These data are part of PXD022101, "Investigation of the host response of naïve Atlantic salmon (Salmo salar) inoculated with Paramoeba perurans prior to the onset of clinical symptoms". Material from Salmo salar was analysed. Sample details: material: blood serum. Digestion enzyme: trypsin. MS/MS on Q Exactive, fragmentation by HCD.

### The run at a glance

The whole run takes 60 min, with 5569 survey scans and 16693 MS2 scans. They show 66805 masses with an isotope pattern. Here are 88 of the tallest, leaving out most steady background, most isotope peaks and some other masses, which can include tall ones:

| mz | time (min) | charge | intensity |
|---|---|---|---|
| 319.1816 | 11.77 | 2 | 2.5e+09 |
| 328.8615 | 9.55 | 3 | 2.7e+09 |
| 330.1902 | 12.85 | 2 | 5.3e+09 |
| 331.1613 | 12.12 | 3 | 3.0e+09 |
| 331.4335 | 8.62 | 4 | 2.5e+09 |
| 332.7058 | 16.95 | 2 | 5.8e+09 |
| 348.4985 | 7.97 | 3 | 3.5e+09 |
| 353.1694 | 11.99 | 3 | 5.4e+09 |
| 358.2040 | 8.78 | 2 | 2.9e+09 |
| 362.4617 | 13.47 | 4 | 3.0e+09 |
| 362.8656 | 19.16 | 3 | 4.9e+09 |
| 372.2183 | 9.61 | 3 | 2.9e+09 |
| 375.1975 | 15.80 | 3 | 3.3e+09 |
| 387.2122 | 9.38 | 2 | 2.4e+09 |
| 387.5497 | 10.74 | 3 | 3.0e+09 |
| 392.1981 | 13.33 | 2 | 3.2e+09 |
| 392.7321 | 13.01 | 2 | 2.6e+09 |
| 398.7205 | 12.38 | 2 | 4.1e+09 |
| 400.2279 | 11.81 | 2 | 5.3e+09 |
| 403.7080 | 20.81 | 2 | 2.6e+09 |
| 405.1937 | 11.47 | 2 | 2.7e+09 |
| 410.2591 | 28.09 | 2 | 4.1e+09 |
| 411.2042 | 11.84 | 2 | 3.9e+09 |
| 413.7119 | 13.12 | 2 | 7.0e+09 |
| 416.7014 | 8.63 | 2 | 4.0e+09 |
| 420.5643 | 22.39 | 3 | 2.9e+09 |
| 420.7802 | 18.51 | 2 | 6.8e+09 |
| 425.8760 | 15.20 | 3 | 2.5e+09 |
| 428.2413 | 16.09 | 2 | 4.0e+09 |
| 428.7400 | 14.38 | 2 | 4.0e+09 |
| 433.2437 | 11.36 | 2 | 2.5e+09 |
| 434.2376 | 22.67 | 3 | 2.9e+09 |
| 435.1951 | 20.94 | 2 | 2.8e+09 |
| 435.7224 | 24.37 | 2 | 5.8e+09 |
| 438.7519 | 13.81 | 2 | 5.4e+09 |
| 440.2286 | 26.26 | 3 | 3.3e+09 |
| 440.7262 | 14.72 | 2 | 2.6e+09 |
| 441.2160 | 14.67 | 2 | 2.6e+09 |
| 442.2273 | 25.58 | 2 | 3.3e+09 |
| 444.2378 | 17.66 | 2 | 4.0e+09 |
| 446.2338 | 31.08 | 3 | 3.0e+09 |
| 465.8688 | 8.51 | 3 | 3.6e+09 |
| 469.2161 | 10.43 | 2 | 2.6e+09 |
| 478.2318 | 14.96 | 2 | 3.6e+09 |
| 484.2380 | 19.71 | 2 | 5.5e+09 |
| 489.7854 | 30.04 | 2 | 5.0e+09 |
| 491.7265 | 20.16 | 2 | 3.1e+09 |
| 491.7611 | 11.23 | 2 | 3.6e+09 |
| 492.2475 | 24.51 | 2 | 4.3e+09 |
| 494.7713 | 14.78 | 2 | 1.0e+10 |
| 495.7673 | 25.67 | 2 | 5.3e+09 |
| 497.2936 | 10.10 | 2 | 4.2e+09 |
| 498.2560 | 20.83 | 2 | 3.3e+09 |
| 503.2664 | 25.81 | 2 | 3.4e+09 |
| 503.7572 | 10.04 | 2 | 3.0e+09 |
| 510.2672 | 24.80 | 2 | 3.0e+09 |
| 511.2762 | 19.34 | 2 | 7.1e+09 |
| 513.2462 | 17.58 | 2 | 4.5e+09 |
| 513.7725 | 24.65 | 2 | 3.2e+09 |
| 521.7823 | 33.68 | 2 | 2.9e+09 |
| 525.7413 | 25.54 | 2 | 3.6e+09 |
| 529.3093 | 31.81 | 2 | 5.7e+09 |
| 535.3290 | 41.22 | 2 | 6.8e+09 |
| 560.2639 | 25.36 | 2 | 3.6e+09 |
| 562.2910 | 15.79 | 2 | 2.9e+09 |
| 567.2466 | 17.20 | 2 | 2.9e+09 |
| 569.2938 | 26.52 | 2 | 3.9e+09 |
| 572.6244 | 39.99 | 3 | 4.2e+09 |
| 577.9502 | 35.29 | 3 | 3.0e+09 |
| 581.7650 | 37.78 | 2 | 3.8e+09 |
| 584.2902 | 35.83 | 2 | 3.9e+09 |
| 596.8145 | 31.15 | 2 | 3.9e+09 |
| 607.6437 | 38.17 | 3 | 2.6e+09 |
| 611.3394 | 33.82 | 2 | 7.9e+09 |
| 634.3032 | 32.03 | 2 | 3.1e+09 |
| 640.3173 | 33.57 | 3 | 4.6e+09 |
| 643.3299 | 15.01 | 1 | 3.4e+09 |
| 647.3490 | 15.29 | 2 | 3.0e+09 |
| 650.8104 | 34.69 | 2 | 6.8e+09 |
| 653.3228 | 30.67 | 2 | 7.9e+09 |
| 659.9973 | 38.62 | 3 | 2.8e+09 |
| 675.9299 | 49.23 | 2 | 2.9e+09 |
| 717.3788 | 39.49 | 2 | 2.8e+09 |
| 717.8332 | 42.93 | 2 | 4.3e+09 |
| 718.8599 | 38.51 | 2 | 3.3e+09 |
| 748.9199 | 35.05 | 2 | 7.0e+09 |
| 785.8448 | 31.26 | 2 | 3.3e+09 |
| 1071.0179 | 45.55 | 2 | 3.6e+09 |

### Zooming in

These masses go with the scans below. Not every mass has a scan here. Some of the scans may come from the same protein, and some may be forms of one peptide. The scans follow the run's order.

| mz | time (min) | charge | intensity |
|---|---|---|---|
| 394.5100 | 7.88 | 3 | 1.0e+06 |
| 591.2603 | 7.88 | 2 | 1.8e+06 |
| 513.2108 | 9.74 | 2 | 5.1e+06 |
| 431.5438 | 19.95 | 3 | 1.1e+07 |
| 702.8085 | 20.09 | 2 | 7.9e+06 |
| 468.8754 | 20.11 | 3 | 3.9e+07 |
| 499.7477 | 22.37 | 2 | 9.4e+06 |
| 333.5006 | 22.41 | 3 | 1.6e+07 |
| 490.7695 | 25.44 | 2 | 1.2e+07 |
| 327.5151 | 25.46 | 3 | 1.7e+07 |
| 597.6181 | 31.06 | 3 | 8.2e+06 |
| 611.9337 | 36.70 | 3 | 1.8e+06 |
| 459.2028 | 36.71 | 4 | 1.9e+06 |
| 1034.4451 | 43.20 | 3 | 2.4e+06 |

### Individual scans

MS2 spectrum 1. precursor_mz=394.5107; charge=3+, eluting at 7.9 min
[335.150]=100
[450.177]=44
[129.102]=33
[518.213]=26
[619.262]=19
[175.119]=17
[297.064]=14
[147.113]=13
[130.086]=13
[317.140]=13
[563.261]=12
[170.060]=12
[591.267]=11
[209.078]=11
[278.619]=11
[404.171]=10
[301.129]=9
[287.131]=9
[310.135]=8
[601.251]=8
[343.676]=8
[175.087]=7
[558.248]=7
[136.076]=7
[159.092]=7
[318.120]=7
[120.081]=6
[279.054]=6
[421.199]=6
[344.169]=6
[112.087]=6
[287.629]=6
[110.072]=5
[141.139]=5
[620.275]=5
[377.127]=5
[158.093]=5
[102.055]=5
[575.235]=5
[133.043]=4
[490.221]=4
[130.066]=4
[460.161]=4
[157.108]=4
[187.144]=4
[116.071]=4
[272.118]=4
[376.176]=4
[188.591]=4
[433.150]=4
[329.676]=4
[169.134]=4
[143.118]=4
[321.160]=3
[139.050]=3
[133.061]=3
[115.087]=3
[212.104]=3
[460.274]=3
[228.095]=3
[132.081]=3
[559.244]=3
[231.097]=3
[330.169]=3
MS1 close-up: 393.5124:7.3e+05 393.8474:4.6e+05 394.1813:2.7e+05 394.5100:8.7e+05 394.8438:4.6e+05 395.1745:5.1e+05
Candidate peptides: {"RC(cam)SNTLDC(cam)R": "99%"}
Marked peaks: 175.119 -> y1, 335.150 -> y2, 450.177 -> y3, 563.261 -> y4, 317.140 -> b2, 404.171 -> b3, 518.213 -> b4, 619.262 -> b5, 310.135 -> b5(2+), 157.108 -> y1-18, 158.093 -> y1-17, 318.120 -> y2-17, 433.150 -> y3-17, 601.251 -> b5-18, 301.129 -> b5-18(2+), 376.176 -> a3, 490.221 -> a4, 591.267 -> a5, 112.087 -> imm R-17, 133.043 -> imm C(cam)

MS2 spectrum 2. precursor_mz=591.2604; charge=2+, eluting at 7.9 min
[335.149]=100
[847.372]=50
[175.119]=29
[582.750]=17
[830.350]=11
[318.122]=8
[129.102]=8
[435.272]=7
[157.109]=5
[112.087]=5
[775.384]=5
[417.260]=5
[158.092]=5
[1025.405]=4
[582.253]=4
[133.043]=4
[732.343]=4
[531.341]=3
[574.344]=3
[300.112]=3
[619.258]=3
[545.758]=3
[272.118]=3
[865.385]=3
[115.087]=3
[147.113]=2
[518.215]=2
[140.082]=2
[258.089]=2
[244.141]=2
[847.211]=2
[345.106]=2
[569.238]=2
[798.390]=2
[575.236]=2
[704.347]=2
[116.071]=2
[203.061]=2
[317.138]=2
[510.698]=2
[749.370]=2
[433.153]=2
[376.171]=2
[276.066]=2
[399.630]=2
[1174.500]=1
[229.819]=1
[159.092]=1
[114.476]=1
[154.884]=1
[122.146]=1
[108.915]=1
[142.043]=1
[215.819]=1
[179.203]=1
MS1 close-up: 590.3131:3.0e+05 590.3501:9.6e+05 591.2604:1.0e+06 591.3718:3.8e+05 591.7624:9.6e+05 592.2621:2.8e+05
The same neutral mass as scan 1, at another charge and at about the same time. Shared peaks include that scan's b2, b4, b5, y1 and y2.
Candidate peptides: {"RC(cam)SNTLDC(cam)R": "99%"}
Marked peaks: 175.119 -> y1, 335.149 -> y2, 865.385 -> y7, 1025.405 -> y8, 317.138 -> b2, 518.215 -> b4, 619.258 -> b5, 732.343 -> b6, 847.372 -> b7, 157.109 -> y1-18, 158.092 -> y1-17, 318.122 -> y2-17, 433.153 -> y3-17, 300.112 -> b2-17, 830.350 -> b7-17, 376.171 -> a3, 704.347 -> a6, 582.253 -> precursor-18(2+), 582.750 -> precursor-17(2+), 276.066 -> internal DC(cam), 112.087 -> imm R-17, 133.043 -> imm C(cam)

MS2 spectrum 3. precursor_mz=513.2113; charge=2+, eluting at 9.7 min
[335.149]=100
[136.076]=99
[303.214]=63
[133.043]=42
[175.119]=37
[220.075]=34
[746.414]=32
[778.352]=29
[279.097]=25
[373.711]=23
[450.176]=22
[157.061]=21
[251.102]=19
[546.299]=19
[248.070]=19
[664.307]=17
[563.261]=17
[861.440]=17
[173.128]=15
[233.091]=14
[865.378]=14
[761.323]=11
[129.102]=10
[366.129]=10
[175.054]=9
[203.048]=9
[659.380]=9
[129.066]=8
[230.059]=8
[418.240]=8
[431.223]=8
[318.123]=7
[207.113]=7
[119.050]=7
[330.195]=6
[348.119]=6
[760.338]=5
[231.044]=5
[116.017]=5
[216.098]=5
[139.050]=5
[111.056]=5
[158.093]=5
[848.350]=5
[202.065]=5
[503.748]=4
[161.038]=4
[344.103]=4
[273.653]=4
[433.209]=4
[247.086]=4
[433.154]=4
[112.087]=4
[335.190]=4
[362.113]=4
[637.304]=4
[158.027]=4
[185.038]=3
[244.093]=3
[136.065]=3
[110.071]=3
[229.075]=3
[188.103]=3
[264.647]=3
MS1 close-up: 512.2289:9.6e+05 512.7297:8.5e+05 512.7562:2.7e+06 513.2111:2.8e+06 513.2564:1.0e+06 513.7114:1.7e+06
Compared with scan 2, this peptide measures about 156.10 Da lighter. The peaks in common include that scan's y1, y2 and y7. Shifted by that mass: scan 2's b4 to 362.113 (b3 here).
Candidate peptides: {"C(cam)SNTLDC(cam)R": "99%"}
Marked peaks: 175.119 -> y1, 335.149 -> y2, 450.176 -> y3, 563.261 -> y4, 664.307 -> y5, 778.352 -> y6, 865.378 -> y7, 248.070 -> b2, 362.113 -> b3, 158.093 -> y1-17, 318.123 -> y2-17, 433.154 -> y3-17, 760.338 -> y6-18, 761.323 -> y6-17, 848.350 -> y7-17, 230.059 -> b2-18, 344.103 -> b3-18, 133.043 -> a1, 220.075 -> a2, 188.103 -> internal NT-28, 216.098 -> internal NT, 112.087 -> imm R-17

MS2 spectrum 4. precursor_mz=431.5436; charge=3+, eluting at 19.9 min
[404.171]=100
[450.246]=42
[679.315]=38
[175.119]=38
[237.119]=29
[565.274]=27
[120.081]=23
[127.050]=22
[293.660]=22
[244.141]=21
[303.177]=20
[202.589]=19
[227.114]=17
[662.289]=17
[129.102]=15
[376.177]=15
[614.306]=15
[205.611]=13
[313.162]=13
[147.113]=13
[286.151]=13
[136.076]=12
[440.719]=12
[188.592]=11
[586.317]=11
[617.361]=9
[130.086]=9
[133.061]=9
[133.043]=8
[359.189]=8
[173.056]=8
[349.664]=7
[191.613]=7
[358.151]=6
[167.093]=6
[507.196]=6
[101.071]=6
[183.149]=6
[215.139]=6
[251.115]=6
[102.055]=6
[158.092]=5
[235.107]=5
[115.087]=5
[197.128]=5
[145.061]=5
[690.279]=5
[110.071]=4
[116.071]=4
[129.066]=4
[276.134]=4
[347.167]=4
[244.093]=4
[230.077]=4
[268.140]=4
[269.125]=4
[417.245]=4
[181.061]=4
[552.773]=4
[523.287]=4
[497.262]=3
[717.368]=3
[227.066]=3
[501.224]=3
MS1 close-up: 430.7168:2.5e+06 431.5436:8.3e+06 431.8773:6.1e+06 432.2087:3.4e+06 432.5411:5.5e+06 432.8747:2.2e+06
Candidate peptides: {"SRC(cam)PLNDFQR": "99%"}
Marked peaks: 175.119 -> y1, 303.177 -> y2, 450.246 -> y3, 565.274 -> y4, 679.315 -> y5, 244.141 -> b2, 404.171 -> b3, 202.589 -> b3(2+), 501.224 -> b4, 251.115 -> b4(2+), 614.306 -> b5, 158.092 -> y1-17, 286.151 -> y2-17, 662.289 -> y5-17, 227.114 -> b2-17, 376.177 -> a3, 230.077 -> internal ND, 276.134 -> internal FQ, 101.071 -> imm Q, 120.081 -> imm F, 133.043 -> imm C(cam)

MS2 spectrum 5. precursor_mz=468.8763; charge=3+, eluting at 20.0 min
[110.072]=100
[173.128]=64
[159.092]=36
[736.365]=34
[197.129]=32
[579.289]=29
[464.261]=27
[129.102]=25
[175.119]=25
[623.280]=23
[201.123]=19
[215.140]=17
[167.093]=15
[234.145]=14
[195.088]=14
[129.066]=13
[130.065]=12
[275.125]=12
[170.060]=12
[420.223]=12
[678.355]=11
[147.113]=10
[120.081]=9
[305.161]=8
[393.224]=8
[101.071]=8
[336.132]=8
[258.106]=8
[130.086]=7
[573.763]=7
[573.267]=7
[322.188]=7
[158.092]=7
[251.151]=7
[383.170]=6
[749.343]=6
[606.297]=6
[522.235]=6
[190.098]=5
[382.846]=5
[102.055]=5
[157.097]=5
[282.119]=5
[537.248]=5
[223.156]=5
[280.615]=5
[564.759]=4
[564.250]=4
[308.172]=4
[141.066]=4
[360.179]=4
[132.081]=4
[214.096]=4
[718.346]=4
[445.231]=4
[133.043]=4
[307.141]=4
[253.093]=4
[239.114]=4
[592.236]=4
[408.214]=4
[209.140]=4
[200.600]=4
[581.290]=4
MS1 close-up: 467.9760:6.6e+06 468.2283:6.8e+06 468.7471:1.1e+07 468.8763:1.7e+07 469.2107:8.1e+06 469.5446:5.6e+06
Candidate peptides: {"SGHTC(cam)QQWWSK": "99%"}
Marked peaks: 147.113 -> y1, 234.145 -> y2, 420.223 -> y3, 606.297 -> y4, 282.119 -> b3, 383.170 -> b4, 336.132 -> b6(2+), 129.102 -> y1-18, 130.086 -> y1-17, 101.071 -> imm Q, 110.072 -> imm H, 133.043 -> imm C(cam), 159.092 -> imm W
Probably co-isolated: ELDDHHHLGHVDAAFR (4+), giving 175.119 -> y1, 322.188 -> y2, 393.224 -> y3, 464.261 -> y4, 579.289 -> y5, 678.355 -> y6

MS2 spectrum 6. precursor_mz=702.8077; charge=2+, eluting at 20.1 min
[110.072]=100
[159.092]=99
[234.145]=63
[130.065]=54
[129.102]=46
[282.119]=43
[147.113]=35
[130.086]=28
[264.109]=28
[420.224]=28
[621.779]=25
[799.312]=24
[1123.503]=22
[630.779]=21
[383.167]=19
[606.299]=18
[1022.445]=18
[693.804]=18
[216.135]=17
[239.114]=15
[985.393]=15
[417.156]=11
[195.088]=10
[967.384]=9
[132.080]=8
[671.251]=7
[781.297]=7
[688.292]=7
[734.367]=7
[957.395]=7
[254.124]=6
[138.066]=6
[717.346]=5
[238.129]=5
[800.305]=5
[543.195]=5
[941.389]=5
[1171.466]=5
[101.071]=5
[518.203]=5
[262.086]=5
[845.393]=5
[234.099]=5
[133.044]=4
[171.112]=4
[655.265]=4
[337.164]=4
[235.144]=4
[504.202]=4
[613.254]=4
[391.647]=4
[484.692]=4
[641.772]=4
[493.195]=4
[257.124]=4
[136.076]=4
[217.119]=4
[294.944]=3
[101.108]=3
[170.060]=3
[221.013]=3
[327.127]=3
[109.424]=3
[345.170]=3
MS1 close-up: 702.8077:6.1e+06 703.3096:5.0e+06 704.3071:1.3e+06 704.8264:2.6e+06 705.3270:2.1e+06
Same neutral mass as scan 5, at another charge and at about the same time. Recurring here: that scan's b3, b4, y1, y2, y3 and y4.
Candidate peptides: {"SGHTC(cam)QQWWSK": "99%"}
Marked peaks: 147.113 -> y1, 234.145 -> y2, 420.224 -> y3, 606.299 -> y4, 734.367 -> y5, 1022.445 -> y7, 1123.503 -> y8, 630.779 -> y9(2+), 282.119 -> b3, 383.167 -> b4, 543.195 -> b5, 671.251 -> b6, 799.312 -> b7, 985.393 -> b8, 493.195 -> b8(2+), 1171.466 -> b9, 129.102 -> y1-18, 130.086 -> y1-17, 216.135 -> y2-18, 217.119 -> y2-17, 717.346 -> y5-17, 845.393 -> y6-17, 621.779 -> y9-18(2+), 264.109 -> b3-18, 327.127 -> b6-18(2+), 781.297 -> b7-18, 391.647 -> b7-17(2+), 967.384 -> b8-18, 484.692 -> b8-17(2+), 254.124 -> a3, 957.395 -> a8, 693.804 -> precursor-18(2+), 195.088 -> internal GH, 239.114 -> internal HT, 257.124 -> internal QQ, 262.086 -> internal TC(cam), 417.156 -> internal C(cam)QQ, 518.203 -> internal TC(cam)QQ, 101.071 -> imm Q, 101.108 -> imm K, 110.072 -> imm H, 133.044 -> imm C(cam), 159.092 -> imm W

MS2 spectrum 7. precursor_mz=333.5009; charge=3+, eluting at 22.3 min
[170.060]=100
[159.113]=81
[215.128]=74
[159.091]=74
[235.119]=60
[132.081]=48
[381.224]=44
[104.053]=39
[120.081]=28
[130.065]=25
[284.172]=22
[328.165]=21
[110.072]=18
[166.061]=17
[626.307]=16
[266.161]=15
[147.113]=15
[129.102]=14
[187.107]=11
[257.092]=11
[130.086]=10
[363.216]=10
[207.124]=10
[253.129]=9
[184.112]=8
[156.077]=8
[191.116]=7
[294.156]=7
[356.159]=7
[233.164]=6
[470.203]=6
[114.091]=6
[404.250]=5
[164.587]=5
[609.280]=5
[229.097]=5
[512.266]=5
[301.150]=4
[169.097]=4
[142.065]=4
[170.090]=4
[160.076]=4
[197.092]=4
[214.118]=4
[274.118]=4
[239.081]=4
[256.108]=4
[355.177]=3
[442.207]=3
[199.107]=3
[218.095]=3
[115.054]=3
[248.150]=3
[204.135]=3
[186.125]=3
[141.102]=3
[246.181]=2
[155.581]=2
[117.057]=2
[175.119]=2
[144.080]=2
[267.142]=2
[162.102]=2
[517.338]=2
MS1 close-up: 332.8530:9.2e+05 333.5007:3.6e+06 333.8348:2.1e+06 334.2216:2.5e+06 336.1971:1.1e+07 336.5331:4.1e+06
Candidate peptides: {"WSVNMPHK": "99%"}
Marked peaks: 147.113 -> y1, 284.172 -> y2, 381.224 -> y3, 191.116 -> y3(2+), 512.266 -> y4, 626.307 -> y5, 274.118 -> b2, 129.102 -> y1-18, 130.086 -> y1-17, 266.161 -> y2-18, 267.142 -> y2-17, 363.216 -> y3-18, 609.280 -> y5-17, 256.108 -> b2-18, 355.177 -> b3-18, 470.203 -> b4-17, 301.150 -> internal SVN, 104.053 -> imm M, 110.072 -> imm H, 159.091 -> imm W

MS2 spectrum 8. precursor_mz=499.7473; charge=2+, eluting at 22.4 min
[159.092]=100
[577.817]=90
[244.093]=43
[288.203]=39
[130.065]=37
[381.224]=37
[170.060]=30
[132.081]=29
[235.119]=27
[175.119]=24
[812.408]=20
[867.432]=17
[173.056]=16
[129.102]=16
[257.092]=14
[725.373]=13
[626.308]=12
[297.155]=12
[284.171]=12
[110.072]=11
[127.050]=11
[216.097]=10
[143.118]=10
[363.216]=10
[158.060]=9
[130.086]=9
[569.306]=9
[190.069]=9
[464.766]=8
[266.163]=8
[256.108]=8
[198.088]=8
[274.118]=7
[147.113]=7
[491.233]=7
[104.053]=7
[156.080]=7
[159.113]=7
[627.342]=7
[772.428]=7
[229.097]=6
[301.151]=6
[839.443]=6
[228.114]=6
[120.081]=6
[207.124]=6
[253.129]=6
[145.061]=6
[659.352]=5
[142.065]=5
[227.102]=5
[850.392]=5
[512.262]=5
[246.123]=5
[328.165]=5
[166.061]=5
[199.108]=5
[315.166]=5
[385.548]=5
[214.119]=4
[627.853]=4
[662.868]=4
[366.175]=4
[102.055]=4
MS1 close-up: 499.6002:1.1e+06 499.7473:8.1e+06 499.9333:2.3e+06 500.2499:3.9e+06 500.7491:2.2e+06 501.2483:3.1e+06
Same neutral mass as scan 7, in a different charge state and at about the same time. Recurring here: scan 7's b2, y1, y2, y3, y4 and y5.
Candidate peptides: {"WSVNMPHK": "99%"}
Marked peaks: 147.113 -> y1, 284.171 -> y2, 381.224 -> y3, 512.262 -> y4, 626.308 -> y5, 725.373 -> y6, 812.408 -> y7, 274.118 -> b2, 129.102 -> y1-18, 130.086 -> y1-17, 266.163 -> y2-18, 363.216 -> y3-18, 256.108 -> b2-18, 246.123 -> a2, 491.233 -> precursor-17(2+), 301.151 -> internal SVN, 104.053 -> imm M, 110.072 -> imm H, 159.092 -> imm W

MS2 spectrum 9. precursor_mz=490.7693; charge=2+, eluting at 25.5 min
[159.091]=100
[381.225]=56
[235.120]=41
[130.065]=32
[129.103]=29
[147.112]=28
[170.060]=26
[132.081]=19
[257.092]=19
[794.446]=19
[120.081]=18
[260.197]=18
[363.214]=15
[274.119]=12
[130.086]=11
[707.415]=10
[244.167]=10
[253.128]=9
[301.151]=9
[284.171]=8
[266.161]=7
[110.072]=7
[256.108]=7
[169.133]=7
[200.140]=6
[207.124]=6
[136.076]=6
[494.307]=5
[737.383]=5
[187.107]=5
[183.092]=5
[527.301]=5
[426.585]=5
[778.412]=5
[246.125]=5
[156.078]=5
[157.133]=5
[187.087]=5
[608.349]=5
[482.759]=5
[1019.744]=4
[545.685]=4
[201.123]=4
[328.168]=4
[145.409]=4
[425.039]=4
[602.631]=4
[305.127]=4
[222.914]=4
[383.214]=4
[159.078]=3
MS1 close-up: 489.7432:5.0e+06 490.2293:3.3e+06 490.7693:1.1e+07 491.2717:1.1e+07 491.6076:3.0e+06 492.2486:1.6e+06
Candidate peptides: {"WSVNIPHK": "99%"}
Marked peaks: 147.112 -> y1, 284.171 -> y2, 381.225 -> y3, 494.307 -> y4, 608.349 -> y5, 707.415 -> y6, 794.446 -> y7, 274.119 -> b2, 129.103 -> y1-18, 130.086 -> y1-17, 266.161 -> y2-18, 363.214 -> y3-18, 256.108 -> b2-18, 246.125 -> a2, 187.107 -> internal SV, 207.124 -> internal PH-28, 235.120 -> internal PH, 301.151 -> internal SVN, 110.072 -> imm H, 159.091 -> imm W

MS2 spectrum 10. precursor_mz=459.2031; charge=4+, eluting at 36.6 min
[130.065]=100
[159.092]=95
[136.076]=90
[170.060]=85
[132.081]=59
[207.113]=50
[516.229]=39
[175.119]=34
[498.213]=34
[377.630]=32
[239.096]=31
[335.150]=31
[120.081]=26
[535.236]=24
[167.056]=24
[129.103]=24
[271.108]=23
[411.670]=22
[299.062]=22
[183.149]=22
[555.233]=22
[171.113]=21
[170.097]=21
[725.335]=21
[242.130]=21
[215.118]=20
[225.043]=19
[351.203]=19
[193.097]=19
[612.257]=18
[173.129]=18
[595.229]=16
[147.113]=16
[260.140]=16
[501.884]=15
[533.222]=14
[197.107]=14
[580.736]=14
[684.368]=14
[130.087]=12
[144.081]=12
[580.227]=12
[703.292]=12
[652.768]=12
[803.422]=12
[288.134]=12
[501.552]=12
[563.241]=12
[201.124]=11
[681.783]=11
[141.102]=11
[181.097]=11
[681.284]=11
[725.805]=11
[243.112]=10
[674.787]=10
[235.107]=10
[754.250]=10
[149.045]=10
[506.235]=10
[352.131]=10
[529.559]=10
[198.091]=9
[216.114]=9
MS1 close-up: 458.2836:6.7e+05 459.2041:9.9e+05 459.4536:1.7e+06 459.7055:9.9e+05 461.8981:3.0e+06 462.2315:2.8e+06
Candidate peptides: {"WTPTATNGLELNYC(cam)R with a calcium ion in place of two protons (+37.947 Da) (unlocalised)": "90%"}
Marked peaks: 175.119 -> y1, 335.150 -> y2, 498.213 -> y3, 612.257 -> y4, 725.335 -> y5, 674.787 -> y11(2+), 288.134 -> b2, 595.229 -> y4-17, 580.227 -> y9-17(2+), 260.140 -> a2, 136.076 -> imm Y, 159.092 -> imm W

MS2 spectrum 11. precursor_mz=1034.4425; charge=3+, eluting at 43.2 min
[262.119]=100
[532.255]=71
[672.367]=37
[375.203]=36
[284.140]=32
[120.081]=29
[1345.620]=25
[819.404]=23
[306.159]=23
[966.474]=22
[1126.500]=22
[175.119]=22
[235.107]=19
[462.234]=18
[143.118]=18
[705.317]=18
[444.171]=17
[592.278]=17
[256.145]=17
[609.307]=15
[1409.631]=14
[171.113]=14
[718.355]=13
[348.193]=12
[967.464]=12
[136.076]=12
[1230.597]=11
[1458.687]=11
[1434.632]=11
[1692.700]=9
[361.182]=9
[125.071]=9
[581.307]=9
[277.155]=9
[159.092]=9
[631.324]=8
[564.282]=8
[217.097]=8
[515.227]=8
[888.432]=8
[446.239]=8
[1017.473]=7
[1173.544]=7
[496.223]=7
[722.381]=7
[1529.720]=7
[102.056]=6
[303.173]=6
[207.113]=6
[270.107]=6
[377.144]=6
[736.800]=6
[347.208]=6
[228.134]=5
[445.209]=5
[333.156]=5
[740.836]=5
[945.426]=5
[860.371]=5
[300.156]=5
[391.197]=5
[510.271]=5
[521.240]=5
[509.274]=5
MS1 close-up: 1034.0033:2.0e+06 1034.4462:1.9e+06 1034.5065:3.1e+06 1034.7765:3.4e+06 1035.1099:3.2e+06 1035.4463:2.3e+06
Candidate peptides: {"GLEENYC(cam)RNPDGSEAPWC(cam)FTSVPEMR": "90%"}
Marked peaks: 175.119 -> y1, 306.159 -> y2, 532.255 -> y4, 631.324 -> y5, 718.355 -> y6, 819.404 -> y7, 966.474 -> y8, 1126.500 -> y9, 1409.631 -> y11, 705.317 -> y11(2+), 740.836 -> y12(2+), 171.113 -> b2, 300.156 -> b3, 1692.700 -> b15, 515.227 -> y4-17, 143.118 -> a2, 270.107 -> internal PDG, 444.171 -> internal PWC(cam), 102.056 -> imm E, 120.081 -> imm F, 136.076 -> imm Y, 159.092 -> imm W

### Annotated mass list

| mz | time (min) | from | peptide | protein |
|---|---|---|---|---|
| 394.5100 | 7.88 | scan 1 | RC(cam)SNTLDC(cam)R | Hepatocyte growth factor-like protein isoform X1 (A0A1S3LE48) |
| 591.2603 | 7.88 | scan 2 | RC(cam)SNTLDC(cam)R | Hepatocyte growth factor-like protein isoform X1 (A0A1S3LE48) |
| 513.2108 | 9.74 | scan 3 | C(cam)SNTLDC(cam)R | Hepatocyte growth factor-like protein isoform X1 (A0A1S3LE48) |
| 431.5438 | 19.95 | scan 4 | SRC(cam)PLNDFQR | Hepatocyte growth factor-like protein isoform X1 (A0A1S3LE48) |
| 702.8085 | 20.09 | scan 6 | SGHTC(cam)QQWWSK | Hepatocyte growth factor-like protein isoform X1 (A0A1S3LE48) |
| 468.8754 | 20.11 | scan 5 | SGHTC(cam)QQWWSK | Hepatocyte growth factor-like protein isoform X1 (A0A1S3LE48) |
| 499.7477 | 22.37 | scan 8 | WSVNMPHK | Hepatocyte growth factor-like protein isoform X1 (A0A1S3LE48) |
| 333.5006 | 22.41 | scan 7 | WSVNMPHK | Hepatocyte growth factor-like protein isoform X1 (A0A1S3LE48) |
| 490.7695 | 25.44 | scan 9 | WSVNIPHK | a variant or close relative of Hepatocyte growth factor-like protein isoform X1 (A0A1S3LE48) |
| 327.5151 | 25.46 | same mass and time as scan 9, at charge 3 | WSVNIPHK | a variant or close relative of Hepatocyte growth factor-like protein isoform X1 (A0A1S3LE48) |
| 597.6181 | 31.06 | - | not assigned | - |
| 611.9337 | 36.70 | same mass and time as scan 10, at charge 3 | WTPTATNGLELNYC(cam)R and a calcium ion in place of two protons (+37.947 Da), position not fixed by the fragments | Hepatocyte growth factor-like protein isoform X1 (A0A1S3LE48) |
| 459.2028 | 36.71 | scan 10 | WTPTATNGLELNYC(cam)R with a calcium ion in place of two protons (+37.947 Da) (unlocalised) | Hepatocyte growth factor-like protein isoform X1 (A0A1S3LE48) |
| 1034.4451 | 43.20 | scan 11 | GLEENYC(cam)RNPDGSEAPWC(cam)FTSVPEMR | Hepatocyte growth factor-like protein isoform X1 (A0A1S3LE48) |

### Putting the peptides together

- Scans 1, 2, 3, 4, 5, 6, 7, 8, 9, 10 and 11: 8 peptides of Hepatocyte growth factor-like protein isoform X1 (LOC106566001, A0A1S3LE48) or of its close relatives.